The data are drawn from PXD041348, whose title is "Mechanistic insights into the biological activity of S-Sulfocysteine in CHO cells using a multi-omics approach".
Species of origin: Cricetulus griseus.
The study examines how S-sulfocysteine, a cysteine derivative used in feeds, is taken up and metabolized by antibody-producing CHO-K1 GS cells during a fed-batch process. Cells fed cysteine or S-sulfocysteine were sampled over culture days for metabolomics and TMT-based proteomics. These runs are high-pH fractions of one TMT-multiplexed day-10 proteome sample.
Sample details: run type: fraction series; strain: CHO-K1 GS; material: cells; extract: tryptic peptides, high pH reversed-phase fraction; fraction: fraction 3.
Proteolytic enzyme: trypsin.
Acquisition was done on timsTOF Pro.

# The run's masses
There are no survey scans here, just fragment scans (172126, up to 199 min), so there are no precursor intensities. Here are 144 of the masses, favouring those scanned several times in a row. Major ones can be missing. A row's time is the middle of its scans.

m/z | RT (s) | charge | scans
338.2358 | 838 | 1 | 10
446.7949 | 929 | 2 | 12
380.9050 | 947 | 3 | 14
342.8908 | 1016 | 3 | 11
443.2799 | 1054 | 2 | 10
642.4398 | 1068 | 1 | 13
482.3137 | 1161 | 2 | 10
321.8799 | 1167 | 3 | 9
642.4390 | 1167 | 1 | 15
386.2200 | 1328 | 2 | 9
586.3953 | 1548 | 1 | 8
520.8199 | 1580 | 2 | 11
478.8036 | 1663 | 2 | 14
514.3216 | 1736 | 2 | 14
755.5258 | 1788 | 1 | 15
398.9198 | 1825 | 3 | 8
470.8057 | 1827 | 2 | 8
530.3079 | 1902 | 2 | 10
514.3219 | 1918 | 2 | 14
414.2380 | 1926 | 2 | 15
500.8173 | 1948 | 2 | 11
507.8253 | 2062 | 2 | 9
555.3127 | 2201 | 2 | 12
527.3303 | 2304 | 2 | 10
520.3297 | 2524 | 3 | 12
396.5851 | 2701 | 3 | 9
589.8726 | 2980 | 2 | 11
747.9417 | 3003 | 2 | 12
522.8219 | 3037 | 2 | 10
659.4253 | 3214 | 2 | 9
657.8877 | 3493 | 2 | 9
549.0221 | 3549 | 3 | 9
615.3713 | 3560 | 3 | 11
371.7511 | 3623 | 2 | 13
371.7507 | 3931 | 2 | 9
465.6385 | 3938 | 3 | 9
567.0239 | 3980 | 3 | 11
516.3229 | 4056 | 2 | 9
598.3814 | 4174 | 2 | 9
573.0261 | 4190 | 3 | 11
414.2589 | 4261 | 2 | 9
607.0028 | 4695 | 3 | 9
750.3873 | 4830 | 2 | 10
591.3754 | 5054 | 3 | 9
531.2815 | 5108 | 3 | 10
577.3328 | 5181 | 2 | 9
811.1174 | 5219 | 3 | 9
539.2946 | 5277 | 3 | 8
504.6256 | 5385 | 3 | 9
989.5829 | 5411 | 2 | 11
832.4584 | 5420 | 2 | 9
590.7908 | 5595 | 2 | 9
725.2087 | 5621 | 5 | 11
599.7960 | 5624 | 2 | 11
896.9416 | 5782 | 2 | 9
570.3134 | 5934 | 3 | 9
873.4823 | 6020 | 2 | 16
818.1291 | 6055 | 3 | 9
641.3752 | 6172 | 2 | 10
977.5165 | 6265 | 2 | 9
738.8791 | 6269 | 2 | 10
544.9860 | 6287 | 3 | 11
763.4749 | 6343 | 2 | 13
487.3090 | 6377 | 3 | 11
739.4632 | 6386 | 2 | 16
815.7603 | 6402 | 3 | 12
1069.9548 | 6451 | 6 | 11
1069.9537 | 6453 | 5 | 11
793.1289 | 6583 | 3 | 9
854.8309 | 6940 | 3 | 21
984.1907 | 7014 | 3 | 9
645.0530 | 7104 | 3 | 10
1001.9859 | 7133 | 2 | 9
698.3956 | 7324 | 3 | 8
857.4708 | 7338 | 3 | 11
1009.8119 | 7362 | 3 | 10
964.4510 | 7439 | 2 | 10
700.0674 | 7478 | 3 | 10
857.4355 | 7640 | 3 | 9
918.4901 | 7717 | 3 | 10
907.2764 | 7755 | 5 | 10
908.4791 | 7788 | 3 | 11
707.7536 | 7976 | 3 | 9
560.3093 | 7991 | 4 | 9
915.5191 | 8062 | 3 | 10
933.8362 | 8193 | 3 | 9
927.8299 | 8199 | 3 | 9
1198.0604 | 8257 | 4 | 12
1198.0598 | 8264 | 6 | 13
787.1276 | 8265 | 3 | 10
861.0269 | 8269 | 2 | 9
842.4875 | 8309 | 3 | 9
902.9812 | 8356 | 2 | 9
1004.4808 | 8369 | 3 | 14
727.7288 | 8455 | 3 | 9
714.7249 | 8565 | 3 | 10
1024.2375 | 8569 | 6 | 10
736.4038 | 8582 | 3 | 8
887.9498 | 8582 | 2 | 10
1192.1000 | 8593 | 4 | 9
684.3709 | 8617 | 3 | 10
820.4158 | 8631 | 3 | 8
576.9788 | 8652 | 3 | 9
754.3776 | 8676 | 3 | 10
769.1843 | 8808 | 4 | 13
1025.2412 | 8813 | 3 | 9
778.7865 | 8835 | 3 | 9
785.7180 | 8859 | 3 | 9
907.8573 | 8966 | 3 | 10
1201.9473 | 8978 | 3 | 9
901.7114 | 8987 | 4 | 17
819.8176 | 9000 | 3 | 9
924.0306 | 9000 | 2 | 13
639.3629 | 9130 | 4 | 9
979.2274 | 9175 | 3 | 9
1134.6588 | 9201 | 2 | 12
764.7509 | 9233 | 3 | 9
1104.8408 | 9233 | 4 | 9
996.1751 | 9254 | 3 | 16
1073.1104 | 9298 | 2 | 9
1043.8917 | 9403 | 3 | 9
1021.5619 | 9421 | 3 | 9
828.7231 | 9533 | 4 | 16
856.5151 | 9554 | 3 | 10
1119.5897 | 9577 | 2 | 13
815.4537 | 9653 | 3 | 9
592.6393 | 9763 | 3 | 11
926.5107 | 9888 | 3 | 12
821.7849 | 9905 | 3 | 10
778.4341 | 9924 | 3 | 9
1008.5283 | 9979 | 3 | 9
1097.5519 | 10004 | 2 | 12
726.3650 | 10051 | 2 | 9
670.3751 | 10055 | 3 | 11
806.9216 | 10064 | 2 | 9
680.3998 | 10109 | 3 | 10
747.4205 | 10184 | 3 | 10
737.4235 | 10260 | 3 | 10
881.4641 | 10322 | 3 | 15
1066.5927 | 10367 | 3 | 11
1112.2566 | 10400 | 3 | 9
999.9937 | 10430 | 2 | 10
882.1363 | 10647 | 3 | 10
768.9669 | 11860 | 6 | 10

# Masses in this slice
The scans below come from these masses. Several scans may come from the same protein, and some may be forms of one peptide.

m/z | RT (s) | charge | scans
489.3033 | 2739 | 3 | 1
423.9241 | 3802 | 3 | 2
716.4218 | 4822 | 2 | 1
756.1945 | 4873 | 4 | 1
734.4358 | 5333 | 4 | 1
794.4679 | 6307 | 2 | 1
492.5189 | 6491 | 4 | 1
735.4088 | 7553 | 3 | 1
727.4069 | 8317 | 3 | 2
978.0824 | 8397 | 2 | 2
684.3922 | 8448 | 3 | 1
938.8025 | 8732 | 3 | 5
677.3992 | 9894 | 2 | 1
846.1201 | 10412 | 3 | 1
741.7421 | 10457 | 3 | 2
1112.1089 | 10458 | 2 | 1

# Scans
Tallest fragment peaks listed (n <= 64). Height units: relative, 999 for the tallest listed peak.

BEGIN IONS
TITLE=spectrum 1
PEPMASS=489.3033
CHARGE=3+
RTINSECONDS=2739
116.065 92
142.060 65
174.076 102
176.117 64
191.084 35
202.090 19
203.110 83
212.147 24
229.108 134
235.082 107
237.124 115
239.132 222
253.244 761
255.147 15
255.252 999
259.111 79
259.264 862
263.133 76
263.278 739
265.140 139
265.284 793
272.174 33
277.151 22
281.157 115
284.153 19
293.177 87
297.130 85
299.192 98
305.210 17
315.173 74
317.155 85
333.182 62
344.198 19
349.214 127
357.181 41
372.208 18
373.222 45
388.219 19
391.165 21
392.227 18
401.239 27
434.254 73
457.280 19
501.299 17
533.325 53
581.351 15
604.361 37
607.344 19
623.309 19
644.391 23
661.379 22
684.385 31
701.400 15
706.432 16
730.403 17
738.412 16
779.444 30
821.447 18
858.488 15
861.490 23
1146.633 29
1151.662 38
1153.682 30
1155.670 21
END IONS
What it could be: {"(+304.21)-EVAGTK(+304.21)PR": 0.60}
Protein: MICOS complex subunit MIC60 (I79_010854, G3HJK8), if the peptide is right
Assignments: 255.147 -> y(2)-NH3 | 272.174 -> y(2) | 434.254 -> b(1) | 533.325 -> b(2) | 604.361 -> b(3) | 661.379 -> b(4)

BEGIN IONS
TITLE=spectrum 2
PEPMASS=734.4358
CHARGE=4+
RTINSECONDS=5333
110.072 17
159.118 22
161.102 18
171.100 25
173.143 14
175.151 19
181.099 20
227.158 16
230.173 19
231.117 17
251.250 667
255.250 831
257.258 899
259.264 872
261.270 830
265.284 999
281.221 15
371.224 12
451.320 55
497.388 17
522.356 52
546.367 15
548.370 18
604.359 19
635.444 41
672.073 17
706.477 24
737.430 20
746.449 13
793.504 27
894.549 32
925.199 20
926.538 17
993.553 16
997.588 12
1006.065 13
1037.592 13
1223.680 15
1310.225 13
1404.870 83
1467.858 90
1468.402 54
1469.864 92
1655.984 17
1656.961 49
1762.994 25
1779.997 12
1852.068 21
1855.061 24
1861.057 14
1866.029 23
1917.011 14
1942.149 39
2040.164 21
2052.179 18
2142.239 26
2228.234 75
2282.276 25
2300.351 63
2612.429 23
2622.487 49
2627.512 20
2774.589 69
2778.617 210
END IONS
What it could be: {"(+304.21)-ADK(+304.21)DEGK(+304.21)PTSVTSALAK(+304.21)": 0.90}
Protein: a variant or close relative of MICOS complex subunit MIC60 (I79_010854, G3HJK8)
Assignments: 451.320 -> y(1) | 522.356 -> y(2) | 635.444 -> y(3) | 706.477 -> y(4) | 793.504 -> y(5) | 894.549 -> y(6) | 997.588 -> y(14)-H2O^2 | 1467.858 -> precursor^2 | 1656.961 -> b(7) | 1855.061 -> b(9) | 2142.239 -> b(12) | 2282.276 -> b(14)-H2O

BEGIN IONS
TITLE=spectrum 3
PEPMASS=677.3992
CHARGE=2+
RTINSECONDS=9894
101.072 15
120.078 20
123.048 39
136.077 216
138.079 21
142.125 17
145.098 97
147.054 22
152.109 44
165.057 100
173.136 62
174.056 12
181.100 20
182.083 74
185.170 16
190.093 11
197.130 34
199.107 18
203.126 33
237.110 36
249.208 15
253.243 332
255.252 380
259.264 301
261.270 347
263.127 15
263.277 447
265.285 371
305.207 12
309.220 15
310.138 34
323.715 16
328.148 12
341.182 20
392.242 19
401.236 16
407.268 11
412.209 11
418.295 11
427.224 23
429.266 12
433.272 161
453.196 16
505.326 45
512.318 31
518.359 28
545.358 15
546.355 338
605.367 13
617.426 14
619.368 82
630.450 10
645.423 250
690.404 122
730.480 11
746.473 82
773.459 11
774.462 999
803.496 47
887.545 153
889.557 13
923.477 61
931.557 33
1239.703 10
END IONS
What it could be: {"(+304.21)-QIVEILTAY": 0.95}
Protein: MICOS complex subunit MIC60 (I79_010854, G3HJK8)
Assignments: 101.072 -> immonium Q | 136.077 -> immonium Y | 182.083 -> y(1) | 433.272 -> b(1) | 518.359 -> a(2) | 546.355 -> b(2) | 617.426 -> a(3) | 645.423 -> b(3) | 746.473 -> a(4) | 774.462 -> b(4) | 887.545 -> b(5)

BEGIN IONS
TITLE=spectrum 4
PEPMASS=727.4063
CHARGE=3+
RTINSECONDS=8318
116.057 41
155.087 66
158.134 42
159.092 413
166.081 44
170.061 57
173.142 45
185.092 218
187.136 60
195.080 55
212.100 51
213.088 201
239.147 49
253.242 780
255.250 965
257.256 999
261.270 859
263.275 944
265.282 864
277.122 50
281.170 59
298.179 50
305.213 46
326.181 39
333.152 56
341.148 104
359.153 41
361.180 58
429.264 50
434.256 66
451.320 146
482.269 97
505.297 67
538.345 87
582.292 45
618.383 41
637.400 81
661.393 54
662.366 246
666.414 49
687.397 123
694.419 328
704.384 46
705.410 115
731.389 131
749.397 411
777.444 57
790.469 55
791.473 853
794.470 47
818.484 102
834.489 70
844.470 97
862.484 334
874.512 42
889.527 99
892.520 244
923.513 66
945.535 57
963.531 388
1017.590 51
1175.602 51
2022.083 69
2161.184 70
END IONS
What it could be: {"(+304.21)-ELDSITPDITPGWK(+304.21)": 0.99}
Protein: MICOS complex subunit MIC60 (I79_010854, G3HJK8)
Assignments: 159.092 -> immonium W | 305.213 -> intact tag | 434.256 -> b(1) | 451.320 -> y(1) | 637.400 -> y(2) | 662.366 -> b(3) | 694.419 -> y(3) | 731.389 -> b(4)-H2O | 749.397 -> b(4) | 791.473 -> y(4) | 834.489 -> a(5) | 844.470 -> b(5)-H2O | 862.484 -> b(5) | 874.512 -> y(5)-H2O | 892.520 -> y(5) | 963.531 -> b(6) | 1175.602 -> b(8)

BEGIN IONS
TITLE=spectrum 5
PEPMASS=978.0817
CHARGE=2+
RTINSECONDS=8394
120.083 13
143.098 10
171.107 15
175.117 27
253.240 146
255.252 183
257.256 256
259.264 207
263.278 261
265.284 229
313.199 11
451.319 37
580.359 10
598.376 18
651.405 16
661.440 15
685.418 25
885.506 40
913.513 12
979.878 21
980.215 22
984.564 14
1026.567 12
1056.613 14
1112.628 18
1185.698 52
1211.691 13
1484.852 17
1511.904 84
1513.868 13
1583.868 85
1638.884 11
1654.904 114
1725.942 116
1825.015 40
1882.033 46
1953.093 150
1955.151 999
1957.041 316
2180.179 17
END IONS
What it could be: {"(+304.21)-ELITTELSLAEK(+304.21)": 0.90}
Protein: Protein S100 (LOC118237690, A0A9J7F791)
Assignments: 451.319 -> y(1) | 580.359 -> y(2) | 651.405 -> y(3) | 1955.151 -> precursor

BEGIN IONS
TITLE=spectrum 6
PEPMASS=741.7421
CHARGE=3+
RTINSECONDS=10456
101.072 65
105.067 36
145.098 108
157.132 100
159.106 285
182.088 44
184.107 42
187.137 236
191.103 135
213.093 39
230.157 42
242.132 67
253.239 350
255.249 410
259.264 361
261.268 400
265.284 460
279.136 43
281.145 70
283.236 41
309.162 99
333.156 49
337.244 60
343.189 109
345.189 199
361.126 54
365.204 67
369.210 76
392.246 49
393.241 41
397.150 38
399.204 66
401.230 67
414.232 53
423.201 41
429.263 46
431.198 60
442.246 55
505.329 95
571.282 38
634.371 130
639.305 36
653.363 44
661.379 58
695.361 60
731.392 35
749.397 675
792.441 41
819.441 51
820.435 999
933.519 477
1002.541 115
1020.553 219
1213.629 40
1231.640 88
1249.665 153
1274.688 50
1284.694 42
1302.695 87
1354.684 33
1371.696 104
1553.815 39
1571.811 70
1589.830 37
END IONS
What it could be: {"(+304.21)-SLEDALSQTASVTLQAITA": 0.99}
Protein: MICOS complex subunit MIC60 (I79_010854, G3HJK8)
Assignments: 101.072 -> immonium Q | 191.103 -> y(2) | 392.246 -> b(1) | 414.232 -> internal TLQA | 505.329 -> b(2) | 634.371 -> b(3) | 731.392 -> b(4)-H2O | 749.397 -> b(4) | 792.441 -> a(5) | 820.435 -> b(5) | 933.519 -> b(6) | 1002.541 -> b(7)-H2O | 1020.553 -> b(7) | 1231.640 -> b(9)-H2O | 1249.665 -> b(9) | 1302.695 -> b(10)-H2O | 1571.811 -> y(16)-H2O | 1589.830 -> y(16)

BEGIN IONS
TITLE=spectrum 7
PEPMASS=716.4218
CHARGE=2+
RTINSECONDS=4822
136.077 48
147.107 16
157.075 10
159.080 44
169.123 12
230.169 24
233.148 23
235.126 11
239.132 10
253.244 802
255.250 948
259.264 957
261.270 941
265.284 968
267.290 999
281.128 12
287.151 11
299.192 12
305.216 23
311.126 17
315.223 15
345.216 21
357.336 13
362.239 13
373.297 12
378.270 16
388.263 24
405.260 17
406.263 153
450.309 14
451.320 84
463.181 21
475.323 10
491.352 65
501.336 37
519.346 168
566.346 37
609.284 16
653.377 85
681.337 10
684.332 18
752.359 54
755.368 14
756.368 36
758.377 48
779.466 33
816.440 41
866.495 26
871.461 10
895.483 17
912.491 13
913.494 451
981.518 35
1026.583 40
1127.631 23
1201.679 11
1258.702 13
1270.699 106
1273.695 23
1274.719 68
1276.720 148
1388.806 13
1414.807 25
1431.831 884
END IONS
What it could be: {"(+304.21)-TIPYSDK(+304.21)": 0.99}
Protein: MICOS complex subunit MIC60 (I79_010854, G3HJK8)
Assignments: 136.077 -> immonium Y | 305.216 -> intact tag | 378.270 -> a(1) | 406.263 -> b(1) | 451.320 -> y(1) | 491.352 -> a(2) | 501.336 -> b(2)-H2O | 519.346 -> b(2) | 566.346 -> y(2) | 653.377 -> y(3) | 779.466 -> b(4) | 816.440 -> y(4) | 866.495 -> b(5) | 895.483 -> y(5)-H2O | 913.494 -> y(5) | 981.518 -> b(6) | 1026.583 -> y(6) | 1431.831 -> precursor

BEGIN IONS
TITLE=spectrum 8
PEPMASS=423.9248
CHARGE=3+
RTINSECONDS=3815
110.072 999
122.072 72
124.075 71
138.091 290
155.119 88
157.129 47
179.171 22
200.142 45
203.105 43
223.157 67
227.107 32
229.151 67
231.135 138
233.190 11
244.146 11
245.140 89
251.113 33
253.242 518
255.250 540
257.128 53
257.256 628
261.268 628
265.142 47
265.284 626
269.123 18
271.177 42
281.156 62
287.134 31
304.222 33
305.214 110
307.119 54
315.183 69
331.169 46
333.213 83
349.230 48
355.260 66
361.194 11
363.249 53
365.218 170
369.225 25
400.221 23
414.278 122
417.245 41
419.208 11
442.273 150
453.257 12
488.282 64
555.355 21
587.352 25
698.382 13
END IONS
What it could be: {"(+304.21)-HIQVALER": 0.98}
Protein: MICOS complex subunit MIC60 (I79_010854, G3HJK8)
Assignments: 110.072 -> immonium H | 287.134 -> y(2)-NH3 | 305.214 -> intact tag | 400.221 -> y(3)-NH3 | 414.278 -> a(1) | 417.245 -> y(3) | 442.273 -> b(1) | 488.282 -> y(4) | 555.355 -> b(2) | 587.352 -> y(5) | 698.382 -> y(6)-NH3

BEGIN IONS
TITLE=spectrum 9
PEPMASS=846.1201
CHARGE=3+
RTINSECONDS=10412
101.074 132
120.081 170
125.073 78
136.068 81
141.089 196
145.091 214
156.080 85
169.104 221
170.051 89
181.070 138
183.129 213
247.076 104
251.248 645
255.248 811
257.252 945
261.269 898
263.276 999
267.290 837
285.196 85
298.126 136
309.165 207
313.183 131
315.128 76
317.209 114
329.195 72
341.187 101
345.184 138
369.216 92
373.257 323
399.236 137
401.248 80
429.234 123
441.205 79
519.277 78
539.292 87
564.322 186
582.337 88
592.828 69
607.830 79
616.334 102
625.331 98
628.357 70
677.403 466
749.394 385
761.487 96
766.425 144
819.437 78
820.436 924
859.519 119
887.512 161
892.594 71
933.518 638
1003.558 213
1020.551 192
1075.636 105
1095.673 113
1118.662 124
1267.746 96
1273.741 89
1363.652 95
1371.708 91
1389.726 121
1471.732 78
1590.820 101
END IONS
Compared with scan 6, the neutral mass is about 313.13 Da heavier. Shared peaks include that scan's b(4), b(5), b(6) and b(7).
What it could be: {"(+304.21)-SLEDALSQTASVTLQAITAQNA": 0.60}
Protein: MICOS complex subunit MIC60 (I79_010854, G3HJK8), if the peptide is right
Assignments: 315.128 -> y(3)-NH3 | 749.394 -> b(4) | 820.436 -> b(5) | 933.518 -> b(6) | 1020.551 -> b(7) | 1371.708 -> y(14)-NH3 | 1389.726 -> b(11)-H2O | 1590.820 -> b(13)-NH3

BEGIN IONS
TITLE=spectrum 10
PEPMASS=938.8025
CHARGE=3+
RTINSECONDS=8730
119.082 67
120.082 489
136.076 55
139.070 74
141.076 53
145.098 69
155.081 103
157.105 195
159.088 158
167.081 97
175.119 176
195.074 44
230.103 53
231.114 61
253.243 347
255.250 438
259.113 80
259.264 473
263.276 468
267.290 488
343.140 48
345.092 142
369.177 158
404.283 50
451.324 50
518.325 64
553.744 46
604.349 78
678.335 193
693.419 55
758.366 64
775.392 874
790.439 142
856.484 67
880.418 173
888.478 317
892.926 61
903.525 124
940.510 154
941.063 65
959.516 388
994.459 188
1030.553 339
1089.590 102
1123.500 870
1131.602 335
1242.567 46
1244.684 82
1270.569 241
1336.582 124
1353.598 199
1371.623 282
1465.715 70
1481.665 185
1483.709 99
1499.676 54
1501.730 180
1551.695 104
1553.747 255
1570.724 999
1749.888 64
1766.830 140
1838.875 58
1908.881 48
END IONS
What it could be: {"(+304.21)-VNC(+57.02)SDNEFTQALTAAIPSESLSR": 0.99}
Protein: MICOS complex subunit MIC60 (I79_010854, G3HJK8)
Assignments: 120.082 -> immonium F | 175.119 -> y(1) | 404.283 -> b(1) | 518.325 -> b(2) | 678.335 -> y(6) | 758.366 -> y(7)-NH3 | 775.392 -> y(7) | 880.418 -> b(5) | 888.478 -> y(8) | 959.516 -> y(9) | 994.459 -> b(6) | 1030.553 -> y(10) | 1123.500 -> b(7) | 1131.602 -> y(11) | 1242.567 -> a(8) | 1244.684 -> y(12) | 1270.569 -> b(8) | 1353.598 -> b(9)-H2O | 1371.623 -> b(9) | 1481.665 -> b(10)-H2O | 1499.676 -> b(10) | 1570.724 -> b(11) | 1766.830 -> b(13)-H2O

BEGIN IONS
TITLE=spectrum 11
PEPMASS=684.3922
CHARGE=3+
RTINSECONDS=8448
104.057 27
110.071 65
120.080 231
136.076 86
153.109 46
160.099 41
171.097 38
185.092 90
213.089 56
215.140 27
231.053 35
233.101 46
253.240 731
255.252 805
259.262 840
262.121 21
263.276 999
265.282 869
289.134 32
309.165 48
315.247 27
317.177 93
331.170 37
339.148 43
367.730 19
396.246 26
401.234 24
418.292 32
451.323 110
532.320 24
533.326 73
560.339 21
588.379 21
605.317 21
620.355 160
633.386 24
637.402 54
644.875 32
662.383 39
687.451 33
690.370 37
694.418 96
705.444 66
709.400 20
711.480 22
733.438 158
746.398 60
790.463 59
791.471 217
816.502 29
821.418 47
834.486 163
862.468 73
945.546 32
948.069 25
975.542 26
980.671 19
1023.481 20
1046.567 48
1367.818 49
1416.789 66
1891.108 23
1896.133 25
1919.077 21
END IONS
Against scan 4, this peptide measures about 129.04 Da lighter. The peaks in common include that scan's y(1), y(2), y(3) and y(4). Shifted by that mass: that scan's b(3) to 533.326 (b(2) here), b(4) to 620.355 (b(3) here), b(5) to 733.438 (b(4) here), b(6) to 834.486 (b(5) here), b(8) to 1046.567 (b(7) here).
What it could be: {"(+304.21)-LDSITPDITPGWK(+304.21)": 0.99}
Protein: MICOS complex subunit MIC60 (I79_010854, G3HJK8)
Assignments: 418.292 -> b(1) | 451.323 -> y(1) | 533.326 -> b(2) | 620.355 -> b(3) | 637.402 -> y(2) | 694.418 -> y(3) | 705.444 -> a(4) | 733.438 -> b(4) | 791.471 -> y(4) | 834.486 -> b(5) | 1046.567 -> b(7)

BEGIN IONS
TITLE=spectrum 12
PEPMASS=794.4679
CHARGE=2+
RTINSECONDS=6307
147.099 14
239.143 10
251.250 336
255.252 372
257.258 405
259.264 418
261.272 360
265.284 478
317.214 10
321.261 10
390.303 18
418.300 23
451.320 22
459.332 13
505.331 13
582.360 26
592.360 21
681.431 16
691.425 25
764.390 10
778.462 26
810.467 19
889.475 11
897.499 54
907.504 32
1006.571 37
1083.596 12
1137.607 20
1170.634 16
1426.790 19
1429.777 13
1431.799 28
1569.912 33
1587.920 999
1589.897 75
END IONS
What it could be: {"(+304.21)-ISSVSEVMK(+304.21)": 0.90}
Protein: MICOS complex subunit MIC60 (I79_010854, G3HJK8)
Assignments: 390.303 -> a(1) | 418.300 -> b(1) | 451.320 -> y(1) | 505.331 -> b(2) | 582.360 -> y(2) | 592.360 -> b(3) | 681.431 -> y(3) | 691.425 -> b(4) | 778.462 -> b(5) | 810.467 -> y(4) | 897.499 -> y(5) | 907.504 -> b(6) | 1006.571 -> b(7) | 1083.596 -> y(7) | 1137.607 -> b(8) | 1170.634 -> y(8) | 1587.920 -> precursor

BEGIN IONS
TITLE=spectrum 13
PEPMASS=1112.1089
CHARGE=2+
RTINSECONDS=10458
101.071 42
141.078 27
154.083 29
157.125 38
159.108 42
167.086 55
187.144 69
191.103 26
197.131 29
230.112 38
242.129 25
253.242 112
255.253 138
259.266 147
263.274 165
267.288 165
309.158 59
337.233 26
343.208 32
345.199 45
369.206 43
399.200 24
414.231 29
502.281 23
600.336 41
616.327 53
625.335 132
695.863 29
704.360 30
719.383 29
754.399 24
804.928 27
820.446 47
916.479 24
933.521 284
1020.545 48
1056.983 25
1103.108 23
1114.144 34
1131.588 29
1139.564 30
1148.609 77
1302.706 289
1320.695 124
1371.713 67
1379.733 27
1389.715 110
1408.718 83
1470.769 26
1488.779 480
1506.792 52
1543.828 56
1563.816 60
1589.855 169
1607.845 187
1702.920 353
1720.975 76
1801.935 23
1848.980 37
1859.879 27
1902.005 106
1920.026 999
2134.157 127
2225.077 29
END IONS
Same neutral mass as scan 6, at another charge and at about the same time. The peaks in common include that scan's b(5), b(6), b(7), y(2) and y(16).
What it could be: {"(+304.21)-SLEDALSQTASVTLQAITA": 0.99}
Protein: MICOS complex subunit MIC60 (I79_010854, G3HJK8)
Assignments: 101.071 -> immonium Q | 191.103 -> y(2) | 230.112 -> internal QT | 820.446 -> b(5) | 933.521 -> b(6) | 1020.545 -> b(7) | 1103.108 -> precursor-H2O^2 | 1131.588 -> b(8)-NH3 | 1148.609 -> b(8) | 1320.695 -> b(10) | 1389.715 -> b(11)-H2O | 1488.779 -> b(12)-H2O | 1506.792 -> b(12) | 1589.855 -> y(16) | 1607.845 -> b(13) | 1702.920 -> b(14)-H2O | 1848.980 -> b(15) | 1902.005 -> b(16)-H2O | 1920.026 -> b(16) | 2134.157 -> b(18)

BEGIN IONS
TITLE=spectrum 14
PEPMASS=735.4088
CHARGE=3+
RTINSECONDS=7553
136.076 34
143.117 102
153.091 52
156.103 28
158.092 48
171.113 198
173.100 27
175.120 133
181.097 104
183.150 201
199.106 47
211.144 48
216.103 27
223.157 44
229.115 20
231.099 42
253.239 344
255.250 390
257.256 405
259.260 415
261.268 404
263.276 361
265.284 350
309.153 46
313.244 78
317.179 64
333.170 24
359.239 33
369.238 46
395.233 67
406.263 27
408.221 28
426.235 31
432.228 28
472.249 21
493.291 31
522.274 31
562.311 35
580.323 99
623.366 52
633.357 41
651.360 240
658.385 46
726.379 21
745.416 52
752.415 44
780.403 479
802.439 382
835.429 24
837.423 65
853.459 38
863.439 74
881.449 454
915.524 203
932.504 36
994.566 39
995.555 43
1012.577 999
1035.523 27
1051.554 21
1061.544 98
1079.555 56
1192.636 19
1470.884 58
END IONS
What it could be: {"(+304.21)-TSSAETPTIPLGSAVEAIR": 0.99}
Protein: MICOS complex subunit MIC60 (I79_010854, G3HJK8)
Assignments: 143.117 -> internal LG-CO | 158.092 -> y(1)-NH3 | 171.113 -> internal LG | 175.120 -> y(1) | 181.097 -> internal TP-H2O | 183.150 -> internal IP-CO | 199.106 -> internal TP | 211.144 -> internal IP | 231.099 -> internal ET | 359.239 -> y(3) | 406.263 -> b(1) | 426.235 -> internal PLGSA | 493.291 -> b(2) | 562.311 -> b(3)-H2O | 580.323 -> b(3) | 623.366 -> a(4) | 633.357 -> b(4)-H2O | 651.360 -> b(4) | 658.385 -> y(6) | 745.416 -> y(7) | 780.403 -> b(5) | 802.439 -> y(8) | 853.459 -> a(6) | 863.439 -> b(6)-H2O | 881.449 -> b(6) | 915.524 -> y(9) | 994.566 -> y(10)-H2O | 995.555 -> y(10)-NH3 | 1012.577 -> y(10) | 1051.554 -> a(8) | 1061.544 -> b(8)-H2O | 1079.555 -> b(8) | 1192.636 -> b(9)

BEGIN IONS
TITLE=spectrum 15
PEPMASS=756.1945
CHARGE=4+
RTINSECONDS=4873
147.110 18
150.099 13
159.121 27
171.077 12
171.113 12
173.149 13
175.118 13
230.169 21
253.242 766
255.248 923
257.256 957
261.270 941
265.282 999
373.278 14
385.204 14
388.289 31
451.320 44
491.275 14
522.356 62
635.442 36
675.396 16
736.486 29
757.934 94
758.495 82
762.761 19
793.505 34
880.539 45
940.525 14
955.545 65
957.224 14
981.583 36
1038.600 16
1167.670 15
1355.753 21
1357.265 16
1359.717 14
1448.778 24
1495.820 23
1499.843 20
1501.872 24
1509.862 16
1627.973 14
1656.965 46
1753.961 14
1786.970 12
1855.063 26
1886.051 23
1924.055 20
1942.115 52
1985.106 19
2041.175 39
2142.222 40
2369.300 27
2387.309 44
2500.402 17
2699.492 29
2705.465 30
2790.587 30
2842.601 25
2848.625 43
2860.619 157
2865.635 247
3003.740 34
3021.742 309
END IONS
What it could be: {"(+304.21)-ADK(+304.21)DEGK(+304.21)PTSVTSGTLAK(+304.21)": 0.90}
Protein: MICOS complex subunit MIC60 (I79_010854, G3HJK8)
Assignments: 451.320 -> y(1) | 491.275 -> b(2) | 522.356 -> y(2) | 635.442 -> y(3) | 736.486 -> y(4) | 762.761 -> b(14)^3 | 793.505 -> y(5) | 880.539 -> y(6) | 981.583 -> y(7) | 1038.600 -> b(4) | 1167.670 -> b(5) | 1656.965 -> b(7) | 1855.063 -> b(9) | 1942.115 -> b(10) | 2041.175 -> b(11) | 2142.222 -> b(12) | 2369.300 -> b(15)-H2O | 2387.309 -> b(15) | 2500.402 -> b(16) | 3021.742 -> precursor

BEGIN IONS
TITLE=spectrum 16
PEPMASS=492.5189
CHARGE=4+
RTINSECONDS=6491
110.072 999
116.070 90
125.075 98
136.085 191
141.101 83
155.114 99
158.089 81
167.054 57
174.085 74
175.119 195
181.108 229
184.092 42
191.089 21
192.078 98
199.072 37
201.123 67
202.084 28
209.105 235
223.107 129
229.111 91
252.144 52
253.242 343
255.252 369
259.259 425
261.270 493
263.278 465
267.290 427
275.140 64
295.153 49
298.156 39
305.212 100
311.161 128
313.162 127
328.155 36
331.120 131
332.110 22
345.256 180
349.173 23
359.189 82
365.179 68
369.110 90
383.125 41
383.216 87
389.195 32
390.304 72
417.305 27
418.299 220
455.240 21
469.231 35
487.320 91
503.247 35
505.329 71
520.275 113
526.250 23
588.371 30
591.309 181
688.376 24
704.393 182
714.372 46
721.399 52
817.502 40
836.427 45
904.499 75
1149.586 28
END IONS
What it could be: {"(+304.21)-LSTDDLNSLIAHAHR": 0.99}
Protein: MICOS complex subunit MIC60 (I79_010854, G3HJK8)
Assignments: 110.072 -> immonium H | 175.119 -> y(1) | 295.153 -> y(2)-NH3 | 305.212 -> intact tag | 332.110 -> internal TDD | 383.216 -> y(3) | 390.304 -> a(1) | 418.299 -> b(1) | 487.320 -> b(2)-H2O | 503.247 -> y(4)-NH3 | 505.329 -> b(2) | 520.275 -> y(4) | 588.371 -> b(3)-H2O | 591.309 -> y(5) | 704.393 -> y(6) | 721.399 -> b(4) | 836.427 -> b(5) | 904.499 -> y(8)

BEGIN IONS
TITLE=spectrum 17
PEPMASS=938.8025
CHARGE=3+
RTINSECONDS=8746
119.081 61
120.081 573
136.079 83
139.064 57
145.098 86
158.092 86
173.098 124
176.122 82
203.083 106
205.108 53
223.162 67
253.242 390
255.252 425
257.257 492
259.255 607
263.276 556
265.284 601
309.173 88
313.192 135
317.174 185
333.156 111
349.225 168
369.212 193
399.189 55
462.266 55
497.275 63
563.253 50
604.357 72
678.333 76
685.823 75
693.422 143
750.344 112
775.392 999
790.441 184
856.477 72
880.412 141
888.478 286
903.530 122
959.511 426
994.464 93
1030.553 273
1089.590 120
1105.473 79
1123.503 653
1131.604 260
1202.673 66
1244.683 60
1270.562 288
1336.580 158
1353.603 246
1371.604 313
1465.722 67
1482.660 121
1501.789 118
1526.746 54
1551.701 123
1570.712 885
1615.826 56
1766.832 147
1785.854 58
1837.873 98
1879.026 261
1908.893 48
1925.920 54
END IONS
Same precursor as scan 10 and at about the same time. The peaks in common include scan 10's b(11), y(6), y(7), y(8), y(9), y(10), y(11) and y(12).
What it could be: {"(+304.21)-VNC(+57.02)SDNEFTQALTAAIPSESLSR": 0.99}
Protein: MICOS complex subunit MIC60 (I79_010854, G3HJK8)
Assignments: 120.081 -> immonium F | 158.092 -> y(1)-NH3 | 369.212 -> internal AIPS | 462.266 -> y(4) | 678.333 -> y(6) | 775.392 -> y(7) | 880.412 -> b(5) | 888.478 -> y(8) | 959.511 -> y(9) | 994.464 -> b(6) | 1030.553 -> y(10) | 1105.473 -> b(7)-H2O | 1123.503 -> b(7) | 1131.604 -> y(11) | 1244.683 -> y(12) | 1270.562 -> b(8) | 1353.603 -> b(9)-H2O | 1371.604 -> b(9) | 1482.660 -> b(10)-NH3 | 1570.712 -> b(11) | 1766.832 -> b(13)-H2O | 1837.873 -> b(14)-H2O | 1908.893 -> b(15)-H2O

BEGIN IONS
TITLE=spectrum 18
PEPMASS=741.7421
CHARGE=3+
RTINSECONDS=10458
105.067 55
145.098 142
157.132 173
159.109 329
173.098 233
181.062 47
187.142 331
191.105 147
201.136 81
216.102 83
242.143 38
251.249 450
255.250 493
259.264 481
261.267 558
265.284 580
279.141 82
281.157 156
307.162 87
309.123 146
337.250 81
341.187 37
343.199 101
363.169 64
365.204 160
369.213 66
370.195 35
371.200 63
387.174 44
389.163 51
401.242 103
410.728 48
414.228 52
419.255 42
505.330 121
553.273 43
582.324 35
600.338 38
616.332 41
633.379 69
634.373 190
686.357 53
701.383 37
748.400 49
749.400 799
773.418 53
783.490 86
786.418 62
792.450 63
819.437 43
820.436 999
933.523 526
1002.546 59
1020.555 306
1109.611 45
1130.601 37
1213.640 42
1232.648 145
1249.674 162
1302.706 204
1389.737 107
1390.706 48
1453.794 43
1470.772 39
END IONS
The same precursor as scan 6 and at about the same time. The peaks in common include that scan's b(2), b(3), b(4), b(5), b(6), b(7) and y(2).
What it could be: {"(+304.21)-SLEDALSQTASVTLQAITA": 0.90}
Protein: MICOS complex subunit MIC60 (I79_010854, G3HJK8)
Assignments: 191.105 -> y(2) | 343.199 -> internal TLQ | 401.242 -> internal SVTL | 505.330 -> b(2) | 634.373 -> b(3) | 749.400 -> b(4) | 820.436 -> b(5) | 933.523 -> b(6) | 1002.546 -> b(7)-H2O | 1020.555 -> b(7) | 1130.601 -> b(8)-H2O | 1390.706 -> b(11)-NH3

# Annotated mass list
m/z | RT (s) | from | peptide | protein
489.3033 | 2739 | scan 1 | (+304.21)-EVAGTK(+304.21)PR (uncertain) | MICOS complex subunit MIC60 (G3HJK8), if the peptide is right
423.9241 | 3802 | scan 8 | (+304.21)-HIQVALER | MICOS complex subunit MIC60 (G3HJK8)
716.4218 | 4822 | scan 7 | (+304.21)-TIPYSDK(+304.21) | MICOS complex subunit MIC60 (G3HJK8)
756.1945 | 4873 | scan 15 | (+304.21)-ADK(+304.21)DEGK(+304.21)PTSVTSGTLAK(+304.21) | MICOS complex subunit MIC60 (G3HJK8)
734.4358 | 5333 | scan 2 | (+304.21)-ADK(+304.21)DEGK(+304.21)PTSVTSALAK(+304.21) | a variant or close relative of MICOS complex subunit MIC60 (G3HJK8)
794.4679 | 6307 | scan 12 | (+304.21)-ISSVSEVMK(+304.21) | MICOS complex subunit MIC60 (G3HJK8)
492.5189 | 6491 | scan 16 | (+304.21)-LSTDDLNSLIAHAHR | MICOS complex subunit MIC60 (G3HJK8)
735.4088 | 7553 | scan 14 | (+304.21)-TSSAETPTIPLGSAVEAIR | MICOS complex subunit MIC60 (G3HJK8)
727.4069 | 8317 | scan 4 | (+304.21)-ELDSITPDITPGWK(+304.21) | MICOS complex subunit MIC60 (G3HJK8)
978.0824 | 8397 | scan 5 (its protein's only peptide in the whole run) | (+304.21)-ELITTELSLAEK(+304.21) | Protein S100 (A0A9J7F791) (rests on one peptide)
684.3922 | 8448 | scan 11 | (+304.21)-LDSITPDITPGWK(+304.21) | MICOS complex subunit MIC60 (G3HJK8)
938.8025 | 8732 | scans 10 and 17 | (+304.21)-VNC(+57.02)SDNEFTQALTAAIPSESLSR | MICOS complex subunit MIC60 (G3HJK8)
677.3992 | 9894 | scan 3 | (+304.21)-QIVEILTAY | MICOS complex subunit MIC60 (G3HJK8)
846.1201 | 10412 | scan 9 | (+304.21)-SLEDALSQTASVTLQAITAQNA (uncertain) | MICOS complex subunit MIC60 (G3HJK8), if the peptide is right
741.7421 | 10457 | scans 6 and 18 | (+304.21)-SLEDALSQTASVTLQAITA | MICOS complex subunit MIC60 (G3HJK8)
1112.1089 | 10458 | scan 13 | (+304.21)-SLEDALSQTASVTLQAITA | MICOS complex subunit MIC60 (G3HJK8)

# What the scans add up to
- Scans 2, 3, 4, 6, 7, 8, 10, 11, 12, 13, 14, 15, 16, 17 and 18: 12 peptides of MICOS complex subunit MIC60 (I79_010854, G3HJK8) or of its close relatives. Scans 1 and 9 may belong here too.